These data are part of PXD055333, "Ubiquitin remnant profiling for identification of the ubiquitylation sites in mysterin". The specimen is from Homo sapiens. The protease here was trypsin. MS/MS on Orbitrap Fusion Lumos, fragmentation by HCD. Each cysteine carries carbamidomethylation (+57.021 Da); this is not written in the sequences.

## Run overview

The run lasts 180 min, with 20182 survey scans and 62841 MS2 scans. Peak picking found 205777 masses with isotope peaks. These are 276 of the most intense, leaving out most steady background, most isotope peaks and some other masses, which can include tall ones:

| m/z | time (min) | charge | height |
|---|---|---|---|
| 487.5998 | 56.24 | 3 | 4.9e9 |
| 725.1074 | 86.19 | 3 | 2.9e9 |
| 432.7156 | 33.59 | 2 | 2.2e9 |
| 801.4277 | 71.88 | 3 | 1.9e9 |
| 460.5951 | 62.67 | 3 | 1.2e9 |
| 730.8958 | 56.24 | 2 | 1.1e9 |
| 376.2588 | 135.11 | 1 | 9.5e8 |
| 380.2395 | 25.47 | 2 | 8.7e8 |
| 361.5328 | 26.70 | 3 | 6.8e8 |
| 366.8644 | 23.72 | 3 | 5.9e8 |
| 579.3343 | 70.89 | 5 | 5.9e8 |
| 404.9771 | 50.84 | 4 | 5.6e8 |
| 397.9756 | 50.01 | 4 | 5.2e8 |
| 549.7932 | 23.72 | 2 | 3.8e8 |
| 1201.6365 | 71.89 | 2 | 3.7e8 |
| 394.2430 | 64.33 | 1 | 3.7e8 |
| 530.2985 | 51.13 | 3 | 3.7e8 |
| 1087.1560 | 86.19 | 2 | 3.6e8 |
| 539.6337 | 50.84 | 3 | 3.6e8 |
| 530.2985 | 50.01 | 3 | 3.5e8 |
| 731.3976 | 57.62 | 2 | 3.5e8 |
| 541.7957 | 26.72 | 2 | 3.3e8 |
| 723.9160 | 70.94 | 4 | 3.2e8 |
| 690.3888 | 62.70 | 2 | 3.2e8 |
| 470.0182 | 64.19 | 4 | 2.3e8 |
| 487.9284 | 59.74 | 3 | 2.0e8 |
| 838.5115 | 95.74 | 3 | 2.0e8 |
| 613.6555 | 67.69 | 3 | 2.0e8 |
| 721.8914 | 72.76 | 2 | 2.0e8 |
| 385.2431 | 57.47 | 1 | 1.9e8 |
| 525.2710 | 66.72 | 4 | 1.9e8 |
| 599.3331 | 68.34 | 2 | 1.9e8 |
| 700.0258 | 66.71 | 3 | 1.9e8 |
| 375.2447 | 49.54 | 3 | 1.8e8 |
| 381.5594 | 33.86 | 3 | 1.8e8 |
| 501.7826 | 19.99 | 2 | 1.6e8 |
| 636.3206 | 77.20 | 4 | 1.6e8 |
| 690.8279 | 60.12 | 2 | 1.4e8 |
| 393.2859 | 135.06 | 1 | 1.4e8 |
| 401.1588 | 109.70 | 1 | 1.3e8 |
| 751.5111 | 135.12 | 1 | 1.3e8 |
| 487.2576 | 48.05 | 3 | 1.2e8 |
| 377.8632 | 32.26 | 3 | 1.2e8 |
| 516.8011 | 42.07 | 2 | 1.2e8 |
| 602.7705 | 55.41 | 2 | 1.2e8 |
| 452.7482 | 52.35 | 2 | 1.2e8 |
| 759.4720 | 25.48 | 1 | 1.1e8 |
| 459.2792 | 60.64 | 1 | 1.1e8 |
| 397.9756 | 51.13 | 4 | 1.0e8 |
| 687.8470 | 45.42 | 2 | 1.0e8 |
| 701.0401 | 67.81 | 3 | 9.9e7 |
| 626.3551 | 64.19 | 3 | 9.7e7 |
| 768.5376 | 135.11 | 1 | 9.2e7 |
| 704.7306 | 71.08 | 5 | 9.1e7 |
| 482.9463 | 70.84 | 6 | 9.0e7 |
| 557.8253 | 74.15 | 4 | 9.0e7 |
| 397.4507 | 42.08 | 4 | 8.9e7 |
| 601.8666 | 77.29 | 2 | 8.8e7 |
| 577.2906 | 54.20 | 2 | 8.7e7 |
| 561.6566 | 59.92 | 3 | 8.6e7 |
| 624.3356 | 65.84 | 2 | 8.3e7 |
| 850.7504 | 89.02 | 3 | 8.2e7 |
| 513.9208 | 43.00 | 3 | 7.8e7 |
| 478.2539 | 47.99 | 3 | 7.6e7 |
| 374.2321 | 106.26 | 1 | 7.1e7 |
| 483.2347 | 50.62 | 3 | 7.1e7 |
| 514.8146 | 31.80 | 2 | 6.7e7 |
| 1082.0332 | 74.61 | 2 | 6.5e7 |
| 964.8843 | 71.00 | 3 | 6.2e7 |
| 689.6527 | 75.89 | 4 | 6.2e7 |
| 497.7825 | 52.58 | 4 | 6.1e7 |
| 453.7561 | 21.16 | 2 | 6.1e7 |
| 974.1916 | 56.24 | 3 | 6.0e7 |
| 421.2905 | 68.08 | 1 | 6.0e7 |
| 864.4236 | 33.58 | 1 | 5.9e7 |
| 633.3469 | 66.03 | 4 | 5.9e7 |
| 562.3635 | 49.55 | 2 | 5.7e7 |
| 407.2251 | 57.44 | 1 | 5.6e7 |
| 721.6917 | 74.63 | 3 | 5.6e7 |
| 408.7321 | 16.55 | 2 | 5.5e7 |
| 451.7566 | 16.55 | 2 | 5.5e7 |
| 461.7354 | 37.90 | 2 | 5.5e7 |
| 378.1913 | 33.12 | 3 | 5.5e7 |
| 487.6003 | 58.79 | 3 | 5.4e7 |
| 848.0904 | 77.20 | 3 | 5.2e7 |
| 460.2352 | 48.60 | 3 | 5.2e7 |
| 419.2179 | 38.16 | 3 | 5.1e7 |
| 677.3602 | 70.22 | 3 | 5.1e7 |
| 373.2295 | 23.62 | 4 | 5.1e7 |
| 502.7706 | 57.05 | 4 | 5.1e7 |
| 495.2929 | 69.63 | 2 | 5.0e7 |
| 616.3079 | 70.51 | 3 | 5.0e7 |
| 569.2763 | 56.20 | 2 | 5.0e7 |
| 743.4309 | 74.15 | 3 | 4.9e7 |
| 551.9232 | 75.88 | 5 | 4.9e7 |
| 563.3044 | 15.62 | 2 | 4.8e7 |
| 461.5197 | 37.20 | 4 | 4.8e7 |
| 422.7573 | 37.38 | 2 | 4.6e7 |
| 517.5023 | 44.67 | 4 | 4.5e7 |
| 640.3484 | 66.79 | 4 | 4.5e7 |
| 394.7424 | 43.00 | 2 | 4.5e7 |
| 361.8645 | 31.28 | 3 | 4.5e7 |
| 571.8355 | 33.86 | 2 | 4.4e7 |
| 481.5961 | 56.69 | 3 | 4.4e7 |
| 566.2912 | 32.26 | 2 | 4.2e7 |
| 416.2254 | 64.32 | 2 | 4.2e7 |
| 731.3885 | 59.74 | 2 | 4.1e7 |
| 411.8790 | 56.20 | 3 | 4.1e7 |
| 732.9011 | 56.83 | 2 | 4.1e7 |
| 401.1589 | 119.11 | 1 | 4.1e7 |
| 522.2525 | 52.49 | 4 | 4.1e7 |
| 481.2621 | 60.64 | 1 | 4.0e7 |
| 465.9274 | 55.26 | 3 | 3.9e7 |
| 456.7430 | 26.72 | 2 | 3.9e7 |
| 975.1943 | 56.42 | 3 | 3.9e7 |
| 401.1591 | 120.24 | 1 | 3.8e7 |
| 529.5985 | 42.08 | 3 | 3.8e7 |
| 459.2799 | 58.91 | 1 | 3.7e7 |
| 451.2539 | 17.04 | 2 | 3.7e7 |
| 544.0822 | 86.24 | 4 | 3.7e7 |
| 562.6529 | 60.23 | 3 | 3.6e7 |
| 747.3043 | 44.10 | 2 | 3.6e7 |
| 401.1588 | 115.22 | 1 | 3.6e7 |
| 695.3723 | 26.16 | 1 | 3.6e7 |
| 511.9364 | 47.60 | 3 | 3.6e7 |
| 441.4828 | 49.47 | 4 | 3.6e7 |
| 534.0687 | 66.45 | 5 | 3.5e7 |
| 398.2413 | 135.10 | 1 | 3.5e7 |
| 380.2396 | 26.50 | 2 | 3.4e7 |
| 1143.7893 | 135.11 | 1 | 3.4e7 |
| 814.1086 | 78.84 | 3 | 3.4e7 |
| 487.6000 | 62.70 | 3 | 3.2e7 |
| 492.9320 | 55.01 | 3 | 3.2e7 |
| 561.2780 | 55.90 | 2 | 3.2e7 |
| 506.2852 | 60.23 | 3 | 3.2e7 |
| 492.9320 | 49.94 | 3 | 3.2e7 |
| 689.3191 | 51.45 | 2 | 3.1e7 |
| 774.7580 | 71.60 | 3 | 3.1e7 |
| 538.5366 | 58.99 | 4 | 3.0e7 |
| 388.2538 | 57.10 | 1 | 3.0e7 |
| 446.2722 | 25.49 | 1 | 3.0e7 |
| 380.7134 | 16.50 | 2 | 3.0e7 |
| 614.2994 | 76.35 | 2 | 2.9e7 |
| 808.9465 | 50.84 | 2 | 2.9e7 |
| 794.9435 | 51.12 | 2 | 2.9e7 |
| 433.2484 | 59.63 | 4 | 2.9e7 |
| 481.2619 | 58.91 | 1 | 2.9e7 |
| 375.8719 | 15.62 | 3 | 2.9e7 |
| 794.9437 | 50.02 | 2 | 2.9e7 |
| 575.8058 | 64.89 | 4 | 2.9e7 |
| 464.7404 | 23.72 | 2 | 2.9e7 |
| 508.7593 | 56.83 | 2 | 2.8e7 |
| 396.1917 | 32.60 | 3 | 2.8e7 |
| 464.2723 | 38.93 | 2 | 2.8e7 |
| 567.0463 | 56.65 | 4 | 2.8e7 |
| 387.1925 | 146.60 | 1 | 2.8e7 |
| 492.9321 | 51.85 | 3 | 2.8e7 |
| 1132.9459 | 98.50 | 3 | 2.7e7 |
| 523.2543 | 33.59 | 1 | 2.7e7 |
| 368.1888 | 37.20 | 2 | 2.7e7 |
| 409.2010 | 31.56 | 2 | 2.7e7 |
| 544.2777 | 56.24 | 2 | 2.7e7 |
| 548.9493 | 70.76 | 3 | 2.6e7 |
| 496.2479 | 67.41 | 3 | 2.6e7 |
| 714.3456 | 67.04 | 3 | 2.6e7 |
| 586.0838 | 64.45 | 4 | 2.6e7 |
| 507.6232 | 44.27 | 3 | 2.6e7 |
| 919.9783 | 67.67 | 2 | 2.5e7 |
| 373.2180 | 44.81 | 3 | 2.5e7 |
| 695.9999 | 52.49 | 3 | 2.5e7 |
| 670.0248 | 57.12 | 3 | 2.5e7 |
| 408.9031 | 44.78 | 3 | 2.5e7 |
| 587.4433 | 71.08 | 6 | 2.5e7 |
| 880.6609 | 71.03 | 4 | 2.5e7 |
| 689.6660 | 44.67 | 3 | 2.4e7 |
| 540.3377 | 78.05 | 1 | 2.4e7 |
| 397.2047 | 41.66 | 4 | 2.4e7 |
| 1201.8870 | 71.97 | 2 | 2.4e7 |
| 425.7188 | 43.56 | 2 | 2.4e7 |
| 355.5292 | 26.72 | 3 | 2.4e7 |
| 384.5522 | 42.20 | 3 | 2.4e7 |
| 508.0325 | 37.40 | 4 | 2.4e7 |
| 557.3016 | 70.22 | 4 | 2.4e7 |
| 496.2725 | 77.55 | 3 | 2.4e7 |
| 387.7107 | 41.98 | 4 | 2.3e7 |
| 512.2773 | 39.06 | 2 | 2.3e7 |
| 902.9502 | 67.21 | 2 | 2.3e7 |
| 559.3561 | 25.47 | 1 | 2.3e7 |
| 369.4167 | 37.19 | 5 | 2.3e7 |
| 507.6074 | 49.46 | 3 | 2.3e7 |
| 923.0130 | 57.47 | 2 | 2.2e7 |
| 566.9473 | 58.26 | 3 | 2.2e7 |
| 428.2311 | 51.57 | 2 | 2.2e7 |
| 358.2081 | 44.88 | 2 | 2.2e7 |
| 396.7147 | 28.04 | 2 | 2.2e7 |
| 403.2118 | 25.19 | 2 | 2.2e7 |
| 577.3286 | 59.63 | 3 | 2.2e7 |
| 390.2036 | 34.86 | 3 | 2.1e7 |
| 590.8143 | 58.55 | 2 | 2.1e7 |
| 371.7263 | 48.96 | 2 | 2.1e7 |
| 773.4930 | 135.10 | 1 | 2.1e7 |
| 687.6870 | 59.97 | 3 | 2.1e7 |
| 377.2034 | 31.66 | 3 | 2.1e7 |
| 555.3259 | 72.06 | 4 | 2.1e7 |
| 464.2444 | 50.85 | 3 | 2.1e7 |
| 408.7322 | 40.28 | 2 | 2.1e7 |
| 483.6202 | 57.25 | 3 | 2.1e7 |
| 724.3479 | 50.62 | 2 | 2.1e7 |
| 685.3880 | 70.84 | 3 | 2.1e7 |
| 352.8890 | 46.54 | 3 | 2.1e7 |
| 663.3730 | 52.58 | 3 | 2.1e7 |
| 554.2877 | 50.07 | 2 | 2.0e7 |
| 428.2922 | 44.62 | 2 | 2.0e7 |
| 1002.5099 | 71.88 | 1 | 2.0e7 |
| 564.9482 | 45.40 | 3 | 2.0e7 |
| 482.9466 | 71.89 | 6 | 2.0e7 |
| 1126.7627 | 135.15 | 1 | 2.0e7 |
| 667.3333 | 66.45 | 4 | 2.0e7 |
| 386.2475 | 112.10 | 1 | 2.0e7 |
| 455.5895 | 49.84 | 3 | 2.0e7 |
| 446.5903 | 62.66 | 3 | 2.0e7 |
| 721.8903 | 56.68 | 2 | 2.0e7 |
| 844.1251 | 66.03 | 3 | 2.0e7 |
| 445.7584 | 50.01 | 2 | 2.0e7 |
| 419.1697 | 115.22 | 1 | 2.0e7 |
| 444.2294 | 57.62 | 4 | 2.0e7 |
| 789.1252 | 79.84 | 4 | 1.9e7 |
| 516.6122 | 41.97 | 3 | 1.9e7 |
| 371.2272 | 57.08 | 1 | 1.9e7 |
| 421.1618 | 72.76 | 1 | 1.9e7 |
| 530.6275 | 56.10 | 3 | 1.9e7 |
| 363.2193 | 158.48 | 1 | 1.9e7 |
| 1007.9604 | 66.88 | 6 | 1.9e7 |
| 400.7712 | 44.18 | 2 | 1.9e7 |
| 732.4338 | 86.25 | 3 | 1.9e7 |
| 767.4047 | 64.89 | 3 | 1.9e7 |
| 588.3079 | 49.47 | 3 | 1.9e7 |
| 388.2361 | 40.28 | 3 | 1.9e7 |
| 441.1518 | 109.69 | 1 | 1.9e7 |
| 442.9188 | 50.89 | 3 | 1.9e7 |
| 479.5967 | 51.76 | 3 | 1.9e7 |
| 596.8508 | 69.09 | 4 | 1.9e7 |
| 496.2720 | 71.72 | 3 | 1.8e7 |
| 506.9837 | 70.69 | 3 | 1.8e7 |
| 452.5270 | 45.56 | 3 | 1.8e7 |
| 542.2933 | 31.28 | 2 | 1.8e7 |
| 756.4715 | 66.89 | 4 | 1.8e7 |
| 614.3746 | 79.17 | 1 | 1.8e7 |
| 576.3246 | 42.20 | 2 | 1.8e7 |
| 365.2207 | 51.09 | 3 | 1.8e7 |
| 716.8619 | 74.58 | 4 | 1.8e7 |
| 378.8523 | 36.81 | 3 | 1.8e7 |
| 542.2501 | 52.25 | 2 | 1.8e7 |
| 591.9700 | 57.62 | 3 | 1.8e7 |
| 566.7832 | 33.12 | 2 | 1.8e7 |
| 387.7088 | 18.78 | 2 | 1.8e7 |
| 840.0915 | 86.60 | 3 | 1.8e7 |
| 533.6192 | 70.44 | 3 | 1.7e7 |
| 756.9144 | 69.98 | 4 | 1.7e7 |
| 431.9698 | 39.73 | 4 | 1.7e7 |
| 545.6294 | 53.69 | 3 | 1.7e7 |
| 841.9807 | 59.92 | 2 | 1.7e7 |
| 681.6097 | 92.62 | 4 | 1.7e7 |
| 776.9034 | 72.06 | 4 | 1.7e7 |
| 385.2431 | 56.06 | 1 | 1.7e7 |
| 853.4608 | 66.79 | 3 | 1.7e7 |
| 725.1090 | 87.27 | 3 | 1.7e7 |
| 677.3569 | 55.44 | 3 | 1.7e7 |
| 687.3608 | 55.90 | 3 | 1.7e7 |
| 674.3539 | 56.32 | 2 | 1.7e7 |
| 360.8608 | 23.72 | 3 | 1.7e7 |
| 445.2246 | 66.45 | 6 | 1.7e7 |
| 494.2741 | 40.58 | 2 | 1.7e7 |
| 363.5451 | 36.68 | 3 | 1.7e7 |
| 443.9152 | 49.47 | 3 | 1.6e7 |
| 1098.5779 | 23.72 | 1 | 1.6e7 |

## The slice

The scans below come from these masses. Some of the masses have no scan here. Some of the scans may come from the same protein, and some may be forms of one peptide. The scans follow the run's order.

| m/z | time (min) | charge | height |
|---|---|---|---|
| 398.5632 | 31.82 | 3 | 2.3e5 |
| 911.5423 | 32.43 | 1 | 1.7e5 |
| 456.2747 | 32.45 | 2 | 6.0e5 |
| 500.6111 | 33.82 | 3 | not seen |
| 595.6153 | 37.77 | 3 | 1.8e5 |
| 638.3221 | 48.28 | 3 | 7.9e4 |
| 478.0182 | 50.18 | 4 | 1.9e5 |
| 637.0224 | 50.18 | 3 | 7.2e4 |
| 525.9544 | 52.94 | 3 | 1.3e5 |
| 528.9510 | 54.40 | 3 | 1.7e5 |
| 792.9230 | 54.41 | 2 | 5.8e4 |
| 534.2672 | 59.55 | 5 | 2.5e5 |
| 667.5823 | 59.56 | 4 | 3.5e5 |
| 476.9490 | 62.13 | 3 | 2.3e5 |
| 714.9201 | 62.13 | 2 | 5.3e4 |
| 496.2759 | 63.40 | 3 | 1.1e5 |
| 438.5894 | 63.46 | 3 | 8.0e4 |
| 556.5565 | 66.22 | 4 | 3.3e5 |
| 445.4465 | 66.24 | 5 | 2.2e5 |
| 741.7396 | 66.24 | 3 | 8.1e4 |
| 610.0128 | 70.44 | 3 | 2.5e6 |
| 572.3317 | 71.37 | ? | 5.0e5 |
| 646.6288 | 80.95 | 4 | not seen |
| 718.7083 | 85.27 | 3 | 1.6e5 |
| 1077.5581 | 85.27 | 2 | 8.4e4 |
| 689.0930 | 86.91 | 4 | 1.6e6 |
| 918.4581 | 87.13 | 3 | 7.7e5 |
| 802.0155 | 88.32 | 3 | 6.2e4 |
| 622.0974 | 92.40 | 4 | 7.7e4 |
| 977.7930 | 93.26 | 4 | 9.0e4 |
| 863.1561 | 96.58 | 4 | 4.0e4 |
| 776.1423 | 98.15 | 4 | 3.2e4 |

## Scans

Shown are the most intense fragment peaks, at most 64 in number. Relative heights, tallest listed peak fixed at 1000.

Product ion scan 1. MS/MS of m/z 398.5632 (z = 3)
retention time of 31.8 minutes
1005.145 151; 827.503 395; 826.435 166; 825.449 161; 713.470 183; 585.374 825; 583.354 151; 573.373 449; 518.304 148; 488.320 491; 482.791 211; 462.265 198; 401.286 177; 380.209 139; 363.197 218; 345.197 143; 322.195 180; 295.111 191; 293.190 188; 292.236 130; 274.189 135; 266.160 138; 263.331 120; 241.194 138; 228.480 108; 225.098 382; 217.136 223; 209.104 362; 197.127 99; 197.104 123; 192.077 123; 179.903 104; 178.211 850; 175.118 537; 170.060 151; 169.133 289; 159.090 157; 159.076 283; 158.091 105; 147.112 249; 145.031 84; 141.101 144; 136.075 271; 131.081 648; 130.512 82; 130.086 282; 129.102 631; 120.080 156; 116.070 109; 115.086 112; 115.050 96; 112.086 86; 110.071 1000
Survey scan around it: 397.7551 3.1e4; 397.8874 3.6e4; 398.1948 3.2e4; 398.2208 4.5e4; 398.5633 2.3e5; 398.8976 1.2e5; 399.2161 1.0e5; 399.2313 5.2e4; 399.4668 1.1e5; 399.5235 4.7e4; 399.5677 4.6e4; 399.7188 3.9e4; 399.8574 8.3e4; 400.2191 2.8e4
Matches: no peptide assigned

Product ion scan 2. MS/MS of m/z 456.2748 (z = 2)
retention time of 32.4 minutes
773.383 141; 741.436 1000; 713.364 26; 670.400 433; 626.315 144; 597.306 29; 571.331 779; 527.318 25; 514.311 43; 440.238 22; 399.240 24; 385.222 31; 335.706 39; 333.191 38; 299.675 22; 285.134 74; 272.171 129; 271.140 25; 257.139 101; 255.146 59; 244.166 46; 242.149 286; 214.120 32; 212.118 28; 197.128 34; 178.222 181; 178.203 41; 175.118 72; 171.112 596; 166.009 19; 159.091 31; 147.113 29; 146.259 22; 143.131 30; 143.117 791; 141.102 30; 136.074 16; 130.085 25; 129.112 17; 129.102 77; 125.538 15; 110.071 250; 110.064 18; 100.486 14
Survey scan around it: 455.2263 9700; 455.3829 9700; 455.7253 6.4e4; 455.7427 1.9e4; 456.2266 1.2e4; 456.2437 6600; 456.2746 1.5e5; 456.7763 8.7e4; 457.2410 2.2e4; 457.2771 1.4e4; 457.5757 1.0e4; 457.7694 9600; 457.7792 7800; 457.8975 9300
Matches: {"AVAVGK[GG]PR": "99%"}
Source protein: Serine/threonine-protein phosphatase PGAM5, mitochondrial (PGAM5, Q96HS1)
Marked peaks:
773.383 141 [unknown]; 741.436 1000 [y6]; 713.364 26 [unknown]; 670.400 433 [y5]; 626.315 144 [unknown]; 597.306 29 [unknown]; 571.331 779 [y4]; 527.318 25 [unknown]; 514.311 43 [y3]; 440.238 22 [unknown]; 399.240 24 [unknown]; 385.222 31 [unknown]; 335.706 39 [y5++]; 333.191 38 [unknown]; 299.675 22 [unknown]; 285.134 74 [unknown]; 272.171 129 [y2]; 271.140 25 [unknown]; 257.139 101 [unknown]; 255.146 59 [y2-NH3]; 244.166 46 [unknown]; 242.149 286 [b3]; 214.120 32 [unknown]; 212.118 28 [unknown]; 197.128 34 [unknown]; 178.222 181 [unknown]; 178.203 41 [unknown]; 175.118 72 [y1]; 171.112 596 [b2]; 166.009 19 [unknown]; 159.091 31 [unknown]; 147.113 29 [unknown]; 146.259 22 [unknown]; 143.131 30 [unknown]; 143.117 791 [a2]; 141.102 30 [unknown]; 136.074 16 [unknown]; 130.085 25 [unknown]; 129.112 17 [R immonium]; 129.102 77 [unknown]; 125.538 15 [unknown]; 110.071 250 [unknown]; 110.064 18 [unknown]; 100.486 14 [unknown]

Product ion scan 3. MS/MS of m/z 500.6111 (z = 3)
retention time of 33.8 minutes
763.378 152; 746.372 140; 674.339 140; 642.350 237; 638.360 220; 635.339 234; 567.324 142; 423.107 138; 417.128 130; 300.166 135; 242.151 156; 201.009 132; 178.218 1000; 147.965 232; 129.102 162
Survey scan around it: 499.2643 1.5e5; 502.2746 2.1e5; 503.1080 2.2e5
Matches: {"K[GG]GPGLAVQSGDKTK": "90%"}
Source protein: RNA-binding protein 14 (RBM14, Q96PK6)
Marked peaks:
763.378 152 [unknown]; 746.372 140 [y7-NH3]; 674.339 140 [unknown]; 642.350 237 [unknown]; 638.360 220 [b6]; 635.339 234 [y6]; 567.324 142 [b5]; 423.107 138 [unknown]; 417.128 130 [unknown]; 300.166 135 [b2]; 242.151 156 [int. GLA]; 201.009 132 [unknown]; 178.218 1000 [unknown]; 147.965 232 [unknown]; 129.102 162 [y1-H2O]

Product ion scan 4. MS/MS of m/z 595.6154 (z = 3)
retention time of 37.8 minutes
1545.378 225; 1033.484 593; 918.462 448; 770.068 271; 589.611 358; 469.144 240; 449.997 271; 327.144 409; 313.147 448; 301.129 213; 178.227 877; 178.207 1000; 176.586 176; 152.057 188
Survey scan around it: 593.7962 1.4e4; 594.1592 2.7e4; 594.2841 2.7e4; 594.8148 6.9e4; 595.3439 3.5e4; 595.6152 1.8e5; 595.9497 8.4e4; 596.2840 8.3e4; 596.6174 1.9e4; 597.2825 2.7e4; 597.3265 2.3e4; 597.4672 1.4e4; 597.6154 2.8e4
Matches: {"HSQYHVDGSLEK[GG]DR": "60%"}
Source protein: Serine/threonine-protein phosphatase PGAM5, mitochondrial (PGAM5, Q96HS1), if the peptide is right
Marked peaks:
1545.378 225 [unknown]; 1033.484 593 [y8]; 918.462 448 [y7]; 770.068 271 [unknown]; 589.611 358 [precursor-H2O+++]; 469.144 240 [unknown]; 449.997 271 [unknown]; 327.144 409 [b5++]; 313.147 448 [unknown]; 301.129 213 [unknown]; 178.227 877 [unknown]; 178.207 1000 [unknown]; 176.586 176 [unknown]; 152.057 188 [unknown]

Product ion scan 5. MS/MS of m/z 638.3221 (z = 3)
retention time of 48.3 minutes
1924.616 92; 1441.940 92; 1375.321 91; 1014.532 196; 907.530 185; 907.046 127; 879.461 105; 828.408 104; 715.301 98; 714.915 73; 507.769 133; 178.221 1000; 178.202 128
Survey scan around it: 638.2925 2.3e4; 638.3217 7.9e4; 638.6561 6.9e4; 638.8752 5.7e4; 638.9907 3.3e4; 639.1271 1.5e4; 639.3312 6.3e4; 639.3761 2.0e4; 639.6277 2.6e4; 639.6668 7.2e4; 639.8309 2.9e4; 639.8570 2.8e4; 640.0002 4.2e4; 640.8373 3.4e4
Matches: {"HGDEIYIAPSGVQK[GG]ER": "60%"}
Source protein: Methylthioribulose-1-phosphate dehydratase (APIP, Q96GX9), if the peptide is right
Marked peaks:
1924.616 92 [unknown]; 1441.940 92 [unknown]; 1375.321 91 [unknown]; 1014.532 196 [y8]; 907.530 185 [unknown]; 907.046 127 [unknown]; 879.461 105 [y15-H2O++]; 828.408 104 [unknown]; 715.301 98 [b6]; 714.915 73 [unknown]; 507.769 133 [y8++]; 178.221 1000 [unknown]; 178.202 128 [unknown]

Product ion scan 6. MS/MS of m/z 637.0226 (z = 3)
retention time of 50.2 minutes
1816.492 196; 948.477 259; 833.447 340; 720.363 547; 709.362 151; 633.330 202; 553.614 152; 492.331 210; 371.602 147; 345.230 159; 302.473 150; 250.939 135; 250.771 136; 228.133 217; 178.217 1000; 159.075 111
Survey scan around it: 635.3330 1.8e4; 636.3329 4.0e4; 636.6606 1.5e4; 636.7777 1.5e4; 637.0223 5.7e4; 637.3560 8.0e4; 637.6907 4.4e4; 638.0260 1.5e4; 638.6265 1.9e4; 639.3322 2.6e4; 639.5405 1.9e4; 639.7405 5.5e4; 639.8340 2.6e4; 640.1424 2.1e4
Matches: {"KHLLPVTTADLSSK[GG]ER": "90%"}
Source protein: Solute carrier family 35 member E1 (SLC35E1, Q96K37)
Marked peaks:
1816.492 196 [unknown]; 948.477 259 [y7]; 833.447 340 [y6]; 720.363 547 [y5]; 709.362 151 [y12++]; 633.330 202 [y4]; 553.614 152 [unknown]; 492.331 210 [b4]; 371.602 147 [unknown]; 345.230 159 [unknown]; 302.473 150 [unknown]; 250.939 135 [unknown]; 250.771 136 [unknown]; 228.133 217 [unknown]; 178.217 1000 [unknown]; 159.075 111 [unknown]

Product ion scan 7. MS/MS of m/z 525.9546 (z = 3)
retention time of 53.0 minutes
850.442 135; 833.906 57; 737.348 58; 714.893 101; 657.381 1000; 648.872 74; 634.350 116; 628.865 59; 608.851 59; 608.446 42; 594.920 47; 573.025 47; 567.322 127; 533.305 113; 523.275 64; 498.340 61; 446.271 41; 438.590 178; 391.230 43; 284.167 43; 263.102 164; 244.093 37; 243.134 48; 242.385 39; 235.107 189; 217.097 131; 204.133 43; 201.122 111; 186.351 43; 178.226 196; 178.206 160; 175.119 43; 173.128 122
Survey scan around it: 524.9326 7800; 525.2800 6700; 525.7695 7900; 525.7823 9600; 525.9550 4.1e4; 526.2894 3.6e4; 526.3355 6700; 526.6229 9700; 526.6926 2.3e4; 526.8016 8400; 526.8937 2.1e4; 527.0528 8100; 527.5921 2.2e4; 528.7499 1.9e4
Matches: {"FDPVRVDITSK[GG]GK": "98%"}
Source protein: Endoplasmic reticulum membrane protein complex subunit 7 (EMC7, Q9NPA0)
Marked peaks:
850.442 135 [unknown]; 833.906 57 [unknown]; 737.348 58 [unknown]; 714.893 101 [y12++]; 657.381 1000 [y11++]; 648.872 74 [y11-NH3++]; 634.350 116 [y5]; 628.865 59 [unknown]; 608.851 59 [y10++]; 608.446 42 [unknown]; 594.920 47 [unknown]; 573.025 47 [unknown]; 567.322 127 [int. PVRVD]; 533.305 113 [y4]; 523.275 64 [unknown]; 498.340 61 [unknown]; 446.271 41 [y3]; 438.590 178 [y11+++]; 391.230 43 [unknown]; 284.167 43 [unknown]; 263.102 164 [b2]; 244.093 37 [unknown]; 243.134 48 [unknown]; 242.385 39 [unknown]; 235.107 189 [a2]; 217.097 131 [unknown]; 204.133 43 [y2]; 201.122 111 [unknown]; 186.351 43 [unknown]; 178.226 196 [unknown]; 178.206 160 [unknown]; 175.119 43 [unknown]; 173.128 122 [unknown]

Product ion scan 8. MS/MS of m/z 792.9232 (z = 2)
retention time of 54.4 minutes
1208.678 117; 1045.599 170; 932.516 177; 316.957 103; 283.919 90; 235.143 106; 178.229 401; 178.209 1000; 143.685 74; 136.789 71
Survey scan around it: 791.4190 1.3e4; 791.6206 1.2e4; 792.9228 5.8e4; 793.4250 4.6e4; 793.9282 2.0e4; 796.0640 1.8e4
Matches: {"YVNYIK[GG]TSEVVR": "90%"}
Source protein: Endoplasmic reticulum membrane protein complex subunit 7 (EMC7, Q9NPA0)
Marked peaks:
1208.678 117 [y9]; 1045.599 170 [y8]; 932.516 177 [y7]; 316.957 103 [unknown]; 283.919 90 [unknown]; 235.143 106 [a2]; 178.229 401 [unknown]; 178.209 1000 [unknown]; 143.685 74 [unknown]; 136.789 71 [unknown]

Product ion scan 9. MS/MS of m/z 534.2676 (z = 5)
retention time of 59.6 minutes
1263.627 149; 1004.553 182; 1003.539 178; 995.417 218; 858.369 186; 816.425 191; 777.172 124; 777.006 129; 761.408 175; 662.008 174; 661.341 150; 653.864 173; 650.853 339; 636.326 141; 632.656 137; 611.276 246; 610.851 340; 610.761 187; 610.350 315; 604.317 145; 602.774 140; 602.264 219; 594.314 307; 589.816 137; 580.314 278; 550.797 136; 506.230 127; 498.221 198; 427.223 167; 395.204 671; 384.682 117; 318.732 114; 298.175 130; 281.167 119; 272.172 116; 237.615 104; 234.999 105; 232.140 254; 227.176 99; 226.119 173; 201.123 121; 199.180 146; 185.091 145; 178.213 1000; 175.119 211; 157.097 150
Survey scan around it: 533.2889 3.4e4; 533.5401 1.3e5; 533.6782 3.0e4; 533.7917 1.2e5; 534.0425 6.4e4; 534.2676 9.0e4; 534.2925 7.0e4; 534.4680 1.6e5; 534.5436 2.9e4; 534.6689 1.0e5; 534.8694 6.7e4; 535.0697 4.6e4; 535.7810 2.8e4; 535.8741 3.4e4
Matches: {"SPLEK[GG]PHNGLLFPQHGDYQYGR": "99%"}
Source protein: Solute carrier family 35 member E1 (SLC35E1, Q96K37)
Marked peaks:
1263.627 149 [unknown]; 1004.553 182 [unknown]; 1003.539 178 [unknown]; 995.417 218 [y8]; 858.369 186 [y7]; 816.425 191 [unknown]; 777.172 124 [unknown]; 777.006 129 [unknown]; 761.408 175 [unknown]; 662.008 174 [unknown]; 661.341 150 [b17+++]; 653.864 173 [unknown]; 650.853 339 [b11++]; 636.326 141 [unknown]; 632.656 137 [unknown]; 611.276 246 [unknown]; 610.851 340 [unknown]; 610.761 187 [unknown]; 610.350 315 [unknown]; 604.317 145 [unknown]; 602.774 140 [unknown]; 602.264 219 [y10-NH3++]; 594.314 307 [b10++]; 589.816 137 [unknown]; 580.314 278 [unknown]; 550.797 136 [unknown]; 506.230 127 [y4-NH3]; 498.221 198 [y8++]; 427.223 167 [b4]; 395.204 671 [y3]; 384.682 117 [unknown]; 318.732 114 [unknown]; 298.175 130 [b3]; 281.167 119 [unknown]; 272.172 116 [unknown]; 237.615 104 [unknown]; 234.999 105 [unknown]; 232.140 254 [y2]; 227.176 99 [unknown]; 226.119 173 [unknown]; 201.123 121 [unknown]; 199.180 146 [unknown]; 185.091 145 [b2]; 178.213 1000 [unknown]; 175.119 211 [y1]; 157.097 150 [a2]

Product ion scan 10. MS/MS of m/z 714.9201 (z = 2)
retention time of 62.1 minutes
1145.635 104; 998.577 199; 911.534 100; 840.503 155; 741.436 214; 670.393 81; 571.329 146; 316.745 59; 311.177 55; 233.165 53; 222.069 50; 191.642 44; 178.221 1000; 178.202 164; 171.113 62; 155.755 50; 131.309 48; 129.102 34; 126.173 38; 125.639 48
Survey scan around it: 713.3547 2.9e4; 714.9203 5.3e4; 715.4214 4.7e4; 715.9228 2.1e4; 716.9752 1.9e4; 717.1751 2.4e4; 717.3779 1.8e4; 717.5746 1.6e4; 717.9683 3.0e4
Compared with scan 2, this peptide measures about 517.29 Da heavier. Recurring here: that scan's b2, y4, y5 and y6.
Matches: {"AVLFSAVAVGK[GG]PR": "99%"}
Source protein: Serine/threonine-protein phosphatase PGAM5, mitochondrial (PGAM5, Q96HS1)
Marked peaks:
1145.635 104 [y10]; 998.577 199 [y9]; 911.534 100 [y8]; 840.503 155 [y7]; 741.436 214 [y6]; 670.393 81 [y5]; 571.329 146 [y4]; 316.745 59 [unknown]; 311.177 55 [unknown]; 233.165 53 [unknown]; 222.069 50 [unknown]; 191.642 44 [unknown]; 178.221 1000 [unknown]; 178.202 164 [unknown]; 171.113 62 [b2]; 155.755 50 [unknown]; 131.309 48 [unknown]; 129.102 34 [unknown]; 126.173 38 [unknown]; 125.639 48 [unknown]

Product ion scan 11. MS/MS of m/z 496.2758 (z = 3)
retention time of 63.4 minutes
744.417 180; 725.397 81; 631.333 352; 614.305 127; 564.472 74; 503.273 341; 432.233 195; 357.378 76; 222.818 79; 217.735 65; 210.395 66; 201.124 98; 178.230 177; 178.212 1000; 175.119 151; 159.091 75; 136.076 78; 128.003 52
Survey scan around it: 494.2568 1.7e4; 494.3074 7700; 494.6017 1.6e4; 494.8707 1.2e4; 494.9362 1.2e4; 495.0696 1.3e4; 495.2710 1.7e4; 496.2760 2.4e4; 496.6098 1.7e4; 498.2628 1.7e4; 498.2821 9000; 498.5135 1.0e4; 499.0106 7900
Matches: {"QSLATK[GG]IQAAWR": "90%"}
Source protein: Unconventional myosin-Ic (MYO1C, O00159)
Marked peaks:
744.417 180 [y6]; 725.397 81 [b6-H2O]; 631.333 352 [y5]; 614.305 127 [y5-NH3]; 564.472 74 [unknown]; 503.273 341 [y4]; 432.233 195 [y3]; 357.378 76 [unknown]; 222.818 79 [unknown]; 217.735 65 [unknown]; 210.395 66 [unknown]; 201.124 98 [int. SL]; 178.230 177 [unknown]; 178.212 1000 [unknown]; 175.119 151 [y1]; 159.091 75 [W immonium]; 136.076 78 [unknown]; 128.003 52 [unknown]

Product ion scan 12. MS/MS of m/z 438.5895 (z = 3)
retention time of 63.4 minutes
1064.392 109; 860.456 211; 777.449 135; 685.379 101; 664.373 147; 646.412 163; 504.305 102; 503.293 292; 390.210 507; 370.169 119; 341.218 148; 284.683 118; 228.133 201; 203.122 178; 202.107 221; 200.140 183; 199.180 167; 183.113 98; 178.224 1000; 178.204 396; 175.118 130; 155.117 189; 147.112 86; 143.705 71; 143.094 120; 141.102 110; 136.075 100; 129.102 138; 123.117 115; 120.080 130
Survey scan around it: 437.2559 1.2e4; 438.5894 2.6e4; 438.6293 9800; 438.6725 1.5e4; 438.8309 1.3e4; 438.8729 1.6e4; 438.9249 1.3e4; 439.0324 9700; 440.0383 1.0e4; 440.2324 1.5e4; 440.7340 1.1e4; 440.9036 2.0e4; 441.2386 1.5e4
Matches: {"INLIDK[GG]ISQR": "99%"}
Source protein: Sorting nexin-7 (SNX7, Q9UNH6)
Marked peaks:
1064.392 109 [unknown]; 860.456 211 [y6]; 777.449 135 [unknown]; 685.379 101 [unknown]; 664.373 147 [unknown]; 646.412 163 [unknown]; 504.305 102 [unknown]; 503.293 292 [y4]; 390.210 507 [y3]; 370.169 119 [unknown]; 341.218 148 [b3]; 284.683 118 [unknown]; 228.133 201 [b2]; 203.122 178 [unknown]; 202.107 221 [unknown]; 200.140 183 [a2]; 199.180 167 [unknown]; 183.113 98 [unknown]; 178.224 1000 [unknown]; 178.204 396 [unknown]; 175.118 130 [y1]; 155.117 189 [unknown]; 147.112 86 [unknown]; 143.705 71 [unknown]; 143.094 120 [unknown]; 141.102 110 [unknown]; 136.075 100 [unknown]; 129.102 138 [unknown]; 123.117 115 [unknown]; 120.080 130 [unknown]

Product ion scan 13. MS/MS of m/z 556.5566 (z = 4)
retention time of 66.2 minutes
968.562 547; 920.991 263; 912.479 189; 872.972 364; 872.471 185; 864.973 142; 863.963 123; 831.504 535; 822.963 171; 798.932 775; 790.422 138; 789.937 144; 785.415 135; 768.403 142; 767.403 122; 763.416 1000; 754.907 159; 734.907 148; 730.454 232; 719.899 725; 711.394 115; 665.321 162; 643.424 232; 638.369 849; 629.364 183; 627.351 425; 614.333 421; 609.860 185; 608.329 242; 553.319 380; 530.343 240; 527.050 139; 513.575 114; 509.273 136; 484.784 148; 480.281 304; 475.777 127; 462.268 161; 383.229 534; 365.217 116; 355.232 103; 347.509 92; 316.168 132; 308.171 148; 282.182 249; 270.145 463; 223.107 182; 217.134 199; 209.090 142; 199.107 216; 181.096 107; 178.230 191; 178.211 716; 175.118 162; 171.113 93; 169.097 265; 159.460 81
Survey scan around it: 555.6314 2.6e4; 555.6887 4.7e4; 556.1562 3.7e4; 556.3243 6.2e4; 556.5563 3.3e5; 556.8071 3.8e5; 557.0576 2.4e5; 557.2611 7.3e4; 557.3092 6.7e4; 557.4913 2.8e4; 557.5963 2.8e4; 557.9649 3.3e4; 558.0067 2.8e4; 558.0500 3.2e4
Matches: {"TPAIPFASYGLHHTSLLK[GG]R": "90%", "PTAIPFASYGLHHTSLLK[GG]R": "5%"}
The order of two neighbouring residues is in doubt.
Source protein: Sphingomyelin phosphodiesterase 4 (SMPD4, Q9NXE4)
Marked peaks for the leading candidate:
968.562 547 [y7]; 920.991 263 [y15++]; 912.479 189 [y15-NH3++]; 872.972 364 [y14++ iso1]; 872.471 185 [y14++]; 864.973 142 [unknown]; 863.963 123 [y14-NH3++]; 831.504 535 [y6]; 822.963 171 [unknown]; 798.932 775 [y13++]; 790.422 138 [y13-NH3++]; 789.937 144 [y13-H2O++]; 785.415 135 [b8]; 768.403 142 [unknown]; 767.403 122 [b8-H2O]; 763.416 1000 [y12++]; 754.907 159 [y12-NH3++]; 734.907 148 [unknown]; 730.454 232 [y5]; 719.899 725 [y11++]; 711.394 115 [y11-NH3++]; 665.321 162 [unknown]; 643.424 232 [y4]; 638.369 849 [y10++]; 629.364 183 [y10-H2O++]; 627.351 425 [b6]; 614.333 421 [y15+++]; 609.860 185 [y9++]; 608.329 242 [unknown]; 553.319 380 [y8++]; 530.343 240 [y3]; 527.050 139 [unknown]; 513.575 114 [unknown]; 509.273 136 [y12+++]; 484.784 148 [y7++]; 480.281 304 [b5]; 475.777 127 [y7-H2O++]; 462.268 161 [b5-H2O]; 383.229 534 [b4]; 365.217 116 [b4-H2O]; 355.232 103 [a4]; 347.509 92 [unknown]; 316.168 132 [unknown]; 308.171 148 [int. GLH]; 282.182 249 [int. PAI]; 270.145 463 [b3]; 223.107 182 [unknown]; 217.134 199 [unknown]; 209.090 142 [unknown]; 199.107 216 [b2]; 181.096 107 [b2-H2O]; 178.230 191 [unknown]; 178.211 716 [unknown]; 175.118 162 [y1]; 171.113 93 [a2]; 169.097 265 [int. PA]; 159.460 81 [unknown]

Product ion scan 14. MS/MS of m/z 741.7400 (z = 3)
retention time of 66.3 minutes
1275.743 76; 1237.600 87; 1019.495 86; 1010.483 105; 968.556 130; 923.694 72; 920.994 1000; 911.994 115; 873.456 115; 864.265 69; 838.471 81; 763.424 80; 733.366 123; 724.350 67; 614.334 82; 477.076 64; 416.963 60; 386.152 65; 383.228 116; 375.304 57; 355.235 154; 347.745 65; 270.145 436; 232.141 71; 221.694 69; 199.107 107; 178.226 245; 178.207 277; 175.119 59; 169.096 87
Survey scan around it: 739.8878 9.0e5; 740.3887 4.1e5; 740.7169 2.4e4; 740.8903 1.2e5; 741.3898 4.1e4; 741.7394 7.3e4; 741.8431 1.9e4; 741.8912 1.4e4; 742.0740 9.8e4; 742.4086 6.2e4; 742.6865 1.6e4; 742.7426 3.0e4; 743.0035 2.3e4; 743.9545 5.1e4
The same neutral mass as scan 13, in a different charge state and at about the same time. Recurring here: scan 13's b2, b3, b4, y1, y7, y12++ and y15++.
Matches: {"TPAIPFASYGLHHTSLLK[GG]R": "90%"}
Source protein: Sphingomyelin phosphodiesterase 4 (SMPD4, Q9NXE4)
Marked peaks:
1275.743 76 [unknown]; 1237.600 87 [unknown]; 1019.495 86 [unknown]; 1010.483 105 [unknown]; 968.556 130 [y7]; 923.694 72 [unknown]; 920.994 1000 [y15++]; 911.994 115 [y15-H2O++]; 873.456 115 [unknown]; 864.265 69 [unknown]; 838.471 81 [unknown]; 763.424 80 [y12++]; 733.366 123 [unknown]; 724.350 67 [unknown]; 614.334 82 [unknown]; 477.076 64 [unknown]; 416.963 60 [unknown]; 386.152 65 [unknown]; 383.228 116 [b4]; 375.304 57 [unknown]; 355.235 154 [a4]; 347.745 65 [unknown]; 270.145 436 [b3]; 232.141 71 [unknown]; 221.694 69 [unknown]; 199.107 107 [b2]; 178.226 245 [unknown]; 178.207 277 [unknown]; 175.119 59 [y1]; 169.096 87 [int. PA]

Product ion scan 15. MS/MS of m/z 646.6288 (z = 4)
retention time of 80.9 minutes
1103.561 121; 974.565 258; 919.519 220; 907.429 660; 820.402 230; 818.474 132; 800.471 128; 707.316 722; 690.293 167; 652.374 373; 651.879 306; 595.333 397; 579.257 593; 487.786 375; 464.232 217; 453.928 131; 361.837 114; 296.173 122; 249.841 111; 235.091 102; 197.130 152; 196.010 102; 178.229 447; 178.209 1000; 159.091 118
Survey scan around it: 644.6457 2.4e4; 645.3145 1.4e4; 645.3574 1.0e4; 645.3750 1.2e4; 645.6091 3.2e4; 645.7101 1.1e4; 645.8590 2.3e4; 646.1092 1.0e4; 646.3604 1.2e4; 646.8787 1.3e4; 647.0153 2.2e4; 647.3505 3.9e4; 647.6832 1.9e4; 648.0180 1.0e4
Matches: {"GKLEEAHPTLIIPPLPEKFIVK[GG]": "45%", "GKLEEAHPTLIIPPLPEK[GG]FIVK": "10%"}
The site of the modification is ambiguous.
Source protein: Sorting nexin-7 (SNX7, Q9UNH6), if the peptide is right
Marked peaks for the leading candidate:
1103.561 121 [unknown]; 974.565 258 [y7]; 919.519 220 [unknown]; 907.429 660 [unknown]; 820.402 230 [unknown]; 818.474 132 [unknown]; 800.471 128 [unknown]; 707.316 722 [unknown]; 690.293 167 [unknown]; 652.374 373 [unknown]; 651.879 306 [b12++]; 595.333 397 [b11++]; 579.257 593 [unknown]; 487.786 375 [y7++]; 464.232 217 [unknown]; 453.928 131 [unknown]; 361.837 114 [unknown]; 296.173 122 [unknown]; 249.841 111 [unknown]; 235.091 102 [unknown]; 197.130 152 [unknown]; 196.010 102 [unknown]; 178.229 447 [unknown]; 178.209 1000 [unknown]; 159.091 118 [unknown]

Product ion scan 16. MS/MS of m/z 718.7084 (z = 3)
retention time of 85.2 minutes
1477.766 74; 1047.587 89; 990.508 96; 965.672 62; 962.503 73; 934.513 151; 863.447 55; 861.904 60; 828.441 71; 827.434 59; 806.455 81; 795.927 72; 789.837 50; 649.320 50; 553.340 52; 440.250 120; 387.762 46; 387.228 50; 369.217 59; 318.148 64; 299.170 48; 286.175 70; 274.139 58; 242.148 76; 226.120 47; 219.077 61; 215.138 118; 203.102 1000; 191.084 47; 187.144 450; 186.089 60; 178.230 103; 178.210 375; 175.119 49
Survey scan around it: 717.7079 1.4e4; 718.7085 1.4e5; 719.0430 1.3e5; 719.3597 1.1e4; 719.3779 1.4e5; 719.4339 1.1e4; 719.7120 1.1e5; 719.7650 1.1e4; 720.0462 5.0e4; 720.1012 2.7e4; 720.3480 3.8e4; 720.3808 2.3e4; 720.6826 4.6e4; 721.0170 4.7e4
Matches: {"TIATALEYVYK[GG]GQLQSAPS": "90%"}
Source protein: Biogenesis of lysosome-related organelles complex 1 subunit 1 (BLOC1S1, P78537)
Marked peaks:
1477.766 74 [unknown]; 1047.587 89 [unknown]; 990.508 96 [unknown]; 965.672 62 [unknown]; 962.503 73 [unknown]; 934.513 151 [unknown]; 863.447 55 [b8]; 861.904 60 [unknown]; 828.441 71 [unknown]; 827.434 59 [unknown]; 806.455 81 [unknown]; 795.927 72 [unknown]; 789.837 50 [unknown]; 649.320 50 [unknown]; 553.340 52 [unknown]; 440.250 120 [b5-H2O]; 387.762 46 [unknown]; 387.228 50 [unknown]; 369.217 59 [unknown]; 318.148 64 [unknown]; 299.170 48 [int. GQL]; 286.175 70 [b3]; 274.139 58 [y3]; 242.148 76 [int. QL]; 226.120 47 [unknown]; 219.077 61 [unknown]; 215.138 118 [b2]; 203.102 1000 [y2]; 191.084 47 [unknown]; 187.144 450 [a2]; 186.089 60 [int. GQ]; 178.230 103 [unknown]; 178.210 375 [unknown]; 175.119 49 [unknown]

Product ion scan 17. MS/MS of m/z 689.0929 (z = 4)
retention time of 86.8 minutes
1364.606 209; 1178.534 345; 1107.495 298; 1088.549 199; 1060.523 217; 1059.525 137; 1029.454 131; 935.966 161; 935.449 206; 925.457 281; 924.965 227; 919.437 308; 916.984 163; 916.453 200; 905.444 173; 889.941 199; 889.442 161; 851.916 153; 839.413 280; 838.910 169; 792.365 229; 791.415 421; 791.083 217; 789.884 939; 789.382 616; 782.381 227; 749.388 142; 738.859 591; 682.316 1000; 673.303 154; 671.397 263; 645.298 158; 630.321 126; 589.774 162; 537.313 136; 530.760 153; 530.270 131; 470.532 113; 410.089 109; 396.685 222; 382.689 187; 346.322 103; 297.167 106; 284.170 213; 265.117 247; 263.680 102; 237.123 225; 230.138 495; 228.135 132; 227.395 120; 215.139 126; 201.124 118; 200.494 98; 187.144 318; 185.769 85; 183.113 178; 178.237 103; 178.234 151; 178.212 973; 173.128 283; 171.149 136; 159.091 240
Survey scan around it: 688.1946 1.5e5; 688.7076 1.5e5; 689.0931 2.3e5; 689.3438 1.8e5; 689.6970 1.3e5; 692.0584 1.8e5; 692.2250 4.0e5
Matches: {"YTLNNWLATVTLGQAGMHATYYHK": "99%"}
Source protein: Mitochondrial import receptor subunit TOM40 homolog (TOMM40, O96008)
Marked peaks:
1364.606 209 [unknown]; 1178.534 345 [y10]; 1107.495 298 [y9]; 1088.549 199 [unknown]; 1060.523 217 [b9-NH3]; 1059.525 137 [b9-H2O]; 1029.454 131 [unknown]; 935.966 161 [unknown]; 935.449 206 [unknown]; 925.457 281 [unknown]; 924.965 227 [y17++]; 919.437 308 [y7]; 916.984 163 [unknown]; 916.453 200 [y17-NH3++]; 905.444 173 [b7]; 889.941 199 [y16++ iso1]; 889.442 161 [y16++]; 851.916 153 [unknown]; 839.413 280 [y15++ iso1]; 838.910 169 [y15++]; 792.365 229 [b6]; 791.415 421 [unknown]; 791.083 217 [unknown]; 789.884 939 [y14++ iso1]; 789.382 616 [y14++]; 782.381 227 [y6]; 749.388 142 [unknown]; 738.859 591 [y13++]; 682.316 1000 [y12++]; 673.303 154 [y12-H2O++]; 671.397 263 [unknown]; 645.298 158 [y11-NH3++]; 630.321 126 [unknown]; 589.774 162 [y10++]; 537.313 136 [unknown]; 530.760 153 [unknown]; 530.270 131 [unknown]; 470.532 113 [unknown]; 410.089 109 [unknown]; 396.685 222 [unknown]; 382.689 187 [y6-H2O++]; 346.322 103 [unknown]; 297.167 106 [unknown]; 284.170 213 [y2]; 265.117 247 [b2]; 263.680 102 [unknown]; 237.123 225 [a2]; 230.138 495 [unknown]; 228.135 132 [int. LN]; 227.395 120 [unknown]; 215.139 126 [int. TL]; 201.124 118 [int. TV]; 200.494 98 [unknown]; 187.144 318 [int. TL-CO]; 185.769 85 [unknown]; 183.113 178 [int. TV-H2O]; 178.237 103 [unknown]; 178.234 151 [unknown]; 178.212 973 [unknown]; 173.128 283 [int. TV-CO]; 171.149 136 [unknown]; 159.091 240 [W immonium]

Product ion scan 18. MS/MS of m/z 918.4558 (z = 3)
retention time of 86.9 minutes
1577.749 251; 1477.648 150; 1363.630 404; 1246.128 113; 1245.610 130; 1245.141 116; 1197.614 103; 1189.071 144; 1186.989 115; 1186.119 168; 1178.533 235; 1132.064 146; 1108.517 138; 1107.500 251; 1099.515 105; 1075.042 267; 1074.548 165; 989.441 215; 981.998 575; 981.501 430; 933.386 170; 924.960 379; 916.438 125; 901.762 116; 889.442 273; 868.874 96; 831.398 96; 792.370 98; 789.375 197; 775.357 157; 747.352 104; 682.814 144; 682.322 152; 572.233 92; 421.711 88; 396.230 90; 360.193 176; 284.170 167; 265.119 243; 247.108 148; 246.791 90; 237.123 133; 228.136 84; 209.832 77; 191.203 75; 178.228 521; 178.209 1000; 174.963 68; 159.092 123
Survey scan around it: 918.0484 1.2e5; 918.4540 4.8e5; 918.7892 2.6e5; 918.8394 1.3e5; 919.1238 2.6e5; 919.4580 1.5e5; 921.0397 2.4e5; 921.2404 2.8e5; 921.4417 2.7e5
Same neutral mass as scan 17, in a different charge state and at about the same time. Shared peaks include scan 17's b6, y2, y9, y10, y12++, y14++, y16++ and y17++.
Matches: {"YTLNNWLATVTLGQAGMHATYYHK": "90%"}
Source protein: Mitochondrial import receptor subunit TOM40 homolog (TOMM40, O96008)
Marked peaks:
1577.749 251 [y14]; 1477.648 150 [unknown]; 1363.630 404 [y12]; 1246.128 113 [unknown]; 1245.610 130 [unknown]; 1245.141 116 [y22++]; 1197.614 103 [unknown]; 1189.071 144 [unknown]; 1186.989 115 [unknown]; 1186.119 168 [unknown]; 1178.533 235 [y10]; 1132.064 146 [unknown]; 1108.517 138 [unknown]; 1107.500 251 [y9]; 1099.515 105 [unknown]; 1075.042 267 [y19++ iso1]; 1074.548 165 [y19++]; 989.441 215 [unknown]; 981.998 575 [y18++ iso1]; 981.501 430 [y18++]; 933.386 170 [unknown]; 924.960 379 [y17++]; 916.438 125 [y17-NH3++]; 901.762 116 [unknown]; 889.442 273 [y16++]; 868.874 96 [unknown]; 831.398 96 [unknown]; 792.370 98 [b6]; 789.375 197 [y14++]; 775.357 157 [unknown]; 747.352 104 [unknown]; 682.814 144 [unknown]; 682.322 152 [y12++]; 572.233 92 [unknown]; 421.711 88 [unknown]; 396.230 90 [unknown]; 360.193 176 [b3-H2O]; 284.170 167 [y2]; 265.119 243 [b2]; 247.108 148 [b2-H2O]; 246.791 90 [unknown]; 237.123 133 [a2]; 228.136 84 [int. LN]; 209.832 77 [unknown]; 191.203 75 [unknown]; 178.228 521 [unknown]; 178.209 1000 [unknown]; 174.963 68 [unknown]; 159.092 123 [W immonium]

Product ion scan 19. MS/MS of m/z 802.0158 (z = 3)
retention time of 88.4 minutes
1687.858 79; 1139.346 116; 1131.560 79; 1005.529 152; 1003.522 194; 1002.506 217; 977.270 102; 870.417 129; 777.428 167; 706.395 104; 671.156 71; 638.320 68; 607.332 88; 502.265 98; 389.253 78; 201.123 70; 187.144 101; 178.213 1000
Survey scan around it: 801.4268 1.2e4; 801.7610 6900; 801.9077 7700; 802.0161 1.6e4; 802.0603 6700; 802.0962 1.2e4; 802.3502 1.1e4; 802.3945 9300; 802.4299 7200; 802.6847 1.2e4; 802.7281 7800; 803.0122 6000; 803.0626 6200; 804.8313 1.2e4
Matches: {"TM[Oxidation]CECYDYLFDIAVSMK[GG]K": "85%"}
Source protein: Methylthioribulose-1-phosphate dehydratase (APIP, Q96GX9)
Marked peaks:
1687.858 79 [unknown]; 1139.346 116 [b8]; 1131.560 79 [unknown]; 1005.529 152 [y8]; 1003.522 194 [unknown]; 1002.506 217 [unknown]; 977.270 102 [unknown]; 870.417 129 [unknown]; 777.428 167 [y6]; 706.395 104 [y5]; 671.156 71 [unknown]; 638.320 68 [unknown]; 607.332 88 [y4]; 502.265 98 [unknown]; 389.253 78 [y2]; 201.123 70 [unknown]; 187.144 101 [unknown]; 178.213 1000 [unknown]

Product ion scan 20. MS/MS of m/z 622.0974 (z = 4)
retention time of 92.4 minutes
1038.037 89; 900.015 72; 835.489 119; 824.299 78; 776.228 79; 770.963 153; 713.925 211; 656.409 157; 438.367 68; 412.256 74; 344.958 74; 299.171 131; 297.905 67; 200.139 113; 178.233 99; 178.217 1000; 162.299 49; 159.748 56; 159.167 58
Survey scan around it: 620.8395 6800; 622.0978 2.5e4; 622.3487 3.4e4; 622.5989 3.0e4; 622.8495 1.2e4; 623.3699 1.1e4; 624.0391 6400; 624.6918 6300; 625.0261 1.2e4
Matches: {"NLALFEEELDIRPK[GG]VSSLLGK": "45%", "NLALFEEELDIRPKVSSLLGK[GG]": "10%"}
The site of the modification is ambiguous.
Source protein: Solute carrier family 12 member 4 (SLC12A4, Q9UP95), if the peptide is right
Marked peaks for the leading candidate:
1038.037 89 [unknown]; 900.015 72 [unknown]; 835.489 119 [unknown]; 824.299 78 [unknown]; 776.228 79 [unknown]; 770.963 153 [unknown]; 713.925 211 [y12++]; 656.409 157 [y11++]; 438.367 68 [unknown]; 412.256 74 [b4]; 344.958 74 [unknown]; 299.171 131 [b3]; 297.905 67 [unknown]; 200.139 113 [a2]; 178.233 99 [unknown]; 178.217 1000 [unknown]; 162.299 49 [unknown]; 159.748 56 [unknown]; 159.167 58 [unknown]

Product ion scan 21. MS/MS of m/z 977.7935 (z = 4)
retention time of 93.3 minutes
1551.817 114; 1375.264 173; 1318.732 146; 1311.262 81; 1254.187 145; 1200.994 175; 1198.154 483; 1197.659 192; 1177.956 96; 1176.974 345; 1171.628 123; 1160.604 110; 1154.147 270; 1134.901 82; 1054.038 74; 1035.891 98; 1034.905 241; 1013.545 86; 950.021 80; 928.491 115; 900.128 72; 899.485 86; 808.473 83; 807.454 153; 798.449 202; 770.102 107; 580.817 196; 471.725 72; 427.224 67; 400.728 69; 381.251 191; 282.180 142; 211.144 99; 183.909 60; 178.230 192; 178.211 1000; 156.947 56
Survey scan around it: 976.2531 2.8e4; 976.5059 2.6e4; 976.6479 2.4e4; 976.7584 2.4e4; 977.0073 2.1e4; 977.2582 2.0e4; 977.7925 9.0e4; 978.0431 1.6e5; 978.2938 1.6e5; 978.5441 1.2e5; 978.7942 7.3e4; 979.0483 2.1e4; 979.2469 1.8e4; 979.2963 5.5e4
Matches: {"VPLAPITDPQQLQLSPLKGLSLVDK[GG]ENTPPALSGTR": "35%", "VPLAPITDPQQLQLSPLK[GG]GLSLVDKENTPPALSGTR": "20%"}
The site of the modification is ambiguous.
Source protein: Ribonucleoside-diphosphate reductase subunit M2 (RRM2, P31350), if the peptide is right
Marked peaks for the leading candidate:
1551.817 114 [unknown]; 1375.264 173 [b25-NH3++]; 1318.732 146 [unknown]; 1311.262 81 [unknown]; 1254.187 145 [y23++]; 1200.994 175 [unknown]; 1198.154 483 [y22++ iso1]; 1197.659 192 [y22++]; 1177.956 96 [unknown]; 1176.974 345 [unknown]; 1171.628 123 [unknown]; 1160.604 110 [unknown]; 1154.147 270 [y21++]; 1134.901 82 [unknown]; 1054.038 74 [unknown]; 1035.891 98 [unknown]; 1034.905 241 [unknown]; 1013.545 86 [y10]; 950.021 80 [unknown]; 928.491 115 [unknown]; 900.128 72 [unknown]; 899.485 86 [y9]; 808.473 83 [unknown]; 807.454 153 [b8]; 798.449 202 [y8]; 770.102 107 [unknown]; 580.817 196 [unknown]; 471.725 72 [unknown]; 427.224 67 [int. PITD]; 400.728 69 [unknown]; 381.251 191 [b4]; 282.180 142 [int. PLA]; 211.144 99 [unknown]; 183.909 60 [unknown]; 178.230 192 [unknown]; 178.211 1000 [unknown]; 156.947 56 [unknown]

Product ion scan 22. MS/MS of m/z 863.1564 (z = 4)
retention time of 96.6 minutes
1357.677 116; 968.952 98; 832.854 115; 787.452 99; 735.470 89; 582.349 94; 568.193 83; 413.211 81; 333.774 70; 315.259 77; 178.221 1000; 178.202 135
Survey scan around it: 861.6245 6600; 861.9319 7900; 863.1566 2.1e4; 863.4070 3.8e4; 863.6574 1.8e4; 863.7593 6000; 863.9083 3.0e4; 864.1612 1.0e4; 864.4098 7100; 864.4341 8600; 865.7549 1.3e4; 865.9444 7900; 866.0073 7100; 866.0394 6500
Matches: {"DCTVEMPILK[GG]DVATVAFCDAQSTQEIHEK": "55%"}
Source protein: C-terminal-binding protein 1 (CTBP1, Q13363), if the peptide is right
Marked peaks:
1357.677 116 [y23++]; 968.952 98 [unknown]; 832.854 115 [unknown]; 787.452 99 [unknown]; 735.470 89 [unknown]; 582.349 94 [unknown]; 568.193 83 [unknown]; 413.211 81 [y3]; 333.774 70 [unknown]; 315.259 77 [unknown]; 178.221 1000 [unknown]; 178.202 135 [unknown]

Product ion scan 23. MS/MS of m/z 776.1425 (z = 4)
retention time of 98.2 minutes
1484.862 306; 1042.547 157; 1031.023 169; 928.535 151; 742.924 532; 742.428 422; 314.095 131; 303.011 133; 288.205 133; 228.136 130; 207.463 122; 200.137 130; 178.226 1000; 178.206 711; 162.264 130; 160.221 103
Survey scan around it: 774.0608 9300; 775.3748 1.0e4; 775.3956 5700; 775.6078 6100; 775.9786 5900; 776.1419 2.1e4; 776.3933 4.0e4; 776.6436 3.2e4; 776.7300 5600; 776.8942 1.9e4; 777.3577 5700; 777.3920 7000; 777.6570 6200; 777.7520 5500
Matches: {"NIGWGTDQGIGGFGEEPGIK[GG]SQLMNLIR": "60%"}
Source protein: Immediate early response 3-interacting protein 1 (IER3IP1, Q9Y5U9), if the peptide is right
Marked peaks:
1484.862 306 [unknown]; 1042.547 157 [unknown]; 1031.023 169 [unknown]; 928.535 151 [unknown]; 742.924 532 [y12++ iso1]; 742.428 422 [y12++]; 314.095 131 [unknown]; 303.011 133 [unknown]; 288.205 133 [y2]; 228.136 130 [b2]; 207.463 122 [unknown]; 200.137 130 [a2]; 178.226 1000 [unknown]; 178.206 711 [unknown]; 162.264 130 [unknown]; 160.221 103 [unknown]

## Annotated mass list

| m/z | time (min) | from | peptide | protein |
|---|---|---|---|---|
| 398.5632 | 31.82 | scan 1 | not assigned | - |
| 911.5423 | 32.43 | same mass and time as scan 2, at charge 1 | AVAVGK[GG]PR | PGAM5 |
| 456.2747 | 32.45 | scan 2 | AVAVGK[GG]PR | PGAM5 |
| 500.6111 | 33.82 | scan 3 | K[GG]GPGLAVQSGDKTK | RBM14 |
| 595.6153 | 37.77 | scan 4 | HSQYHVDGSLEK[GG]DR (uncertain) | PGAM5, if the peptide is right |
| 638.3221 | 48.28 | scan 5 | HGDEIYIAPSGVQK[GG]ER (uncertain) | APIP, if the peptide is right |
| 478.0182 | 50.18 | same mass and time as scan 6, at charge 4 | KHLLPVTTADLSSK[GG]ER | SLC35E1 |
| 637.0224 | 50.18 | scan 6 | KHLLPVTTADLSSK[GG]ER | SLC35E1 |
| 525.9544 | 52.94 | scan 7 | FDPVRVDITSK[GG]GK | EMC7 |
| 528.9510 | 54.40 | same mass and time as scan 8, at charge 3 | YVNYIK[GG]TSEVVR | EMC7 |
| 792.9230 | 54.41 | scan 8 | YVNYIK[GG]TSEVVR | EMC7 |
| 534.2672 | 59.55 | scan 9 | SPLEK[GG]PHNGLLFPQHGDYQYGR | SLC35E1 |
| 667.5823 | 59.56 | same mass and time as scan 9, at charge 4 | SPLEK[GG]PHNGLLFPQHGDYQYGR | SLC35E1 |
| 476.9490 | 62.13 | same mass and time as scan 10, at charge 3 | AVLFSAVAVGK[GG]PR | PGAM5 |
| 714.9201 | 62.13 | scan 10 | AVLFSAVAVGK[GG]PR | PGAM5 |
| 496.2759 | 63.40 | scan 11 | QSLATK[GG]IQAAWR | MYO1C |
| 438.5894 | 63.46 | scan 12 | INLIDK[GG]ISQR | SNX7 |
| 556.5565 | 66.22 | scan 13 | TPAIPFASYGLHHTSLLK[GG]R | SMPD4 |
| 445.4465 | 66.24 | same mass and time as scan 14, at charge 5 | TPAIPFASYGLHHTSLLK[GG]R | SMPD4 |
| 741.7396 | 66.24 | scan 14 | TPAIPFASYGLHHTSLLK[GG]R | SMPD4 |
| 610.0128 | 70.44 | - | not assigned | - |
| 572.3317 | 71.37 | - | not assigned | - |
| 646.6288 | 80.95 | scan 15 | GKLEEAHPTLIIPPLPEKFIVK[GG] (only a guess) | SNX7, if the peptide is right |
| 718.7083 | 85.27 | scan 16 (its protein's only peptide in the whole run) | TIATALEYVYK[GG]GQLQSAPS | BLOC1S1 (rests on one peptide) |
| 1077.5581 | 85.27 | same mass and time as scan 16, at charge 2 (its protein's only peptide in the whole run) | TIATALEYVYK[GG]GQLQSAPS | BLOC1S1 (rests on one peptide) |
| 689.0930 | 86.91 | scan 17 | YTLNNWLATVTLGQAGMHATYYHK | TOMM40 |
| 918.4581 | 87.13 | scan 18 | YTLNNWLATVTLGQAGMHATYYHK | TOMM40 |
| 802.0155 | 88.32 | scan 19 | TM[Oxidation]CECYDYLFDIAVSMK[GG]K | APIP |
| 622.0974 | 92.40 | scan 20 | NLALFEEELDIRPK[GG]VSSLLGK (only a guess) | SLC12A4, if the peptide is right |
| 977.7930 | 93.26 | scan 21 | VPLAPITDPQQLQLSPLKGLSLVDK[GG]ENTPPALSGTR (only a guess) | RRM2, if the peptide is right |
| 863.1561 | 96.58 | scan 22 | DCTVEMPILK[GG]DVATVAFCDAQSTQEIHEK (uncertain) | CTBP1, if the peptide is right |
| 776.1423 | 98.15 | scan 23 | NIGWGTDQGIGGFGEEPGIK[GG]SQLMNLIR (uncertain) | IER3IP1, if the peptide is right |

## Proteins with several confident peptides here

- Scans 2 and 10: 2 peptides of Serine/threonine-protein phosphatase PGAM5, mitochondrial (PGAM5, Q96HS1). These scans cover residues 20-32 of its 289 residues. Scan 4 may belong here too.
- Scans 6 and 9: 2 peptides of Solute carrier family 35 member E1 (SLC35E1, Q96K37). These scans cover residues 345-360 and 363-384 of its 410 residues.
- Scans 7 and 8: 2 peptides of Endoplasmic reticulum membrane protein complex subunit 7 (EMC7, Q9NPA0). These scans cover residues 105-117 and 122-133 of its 242 residues.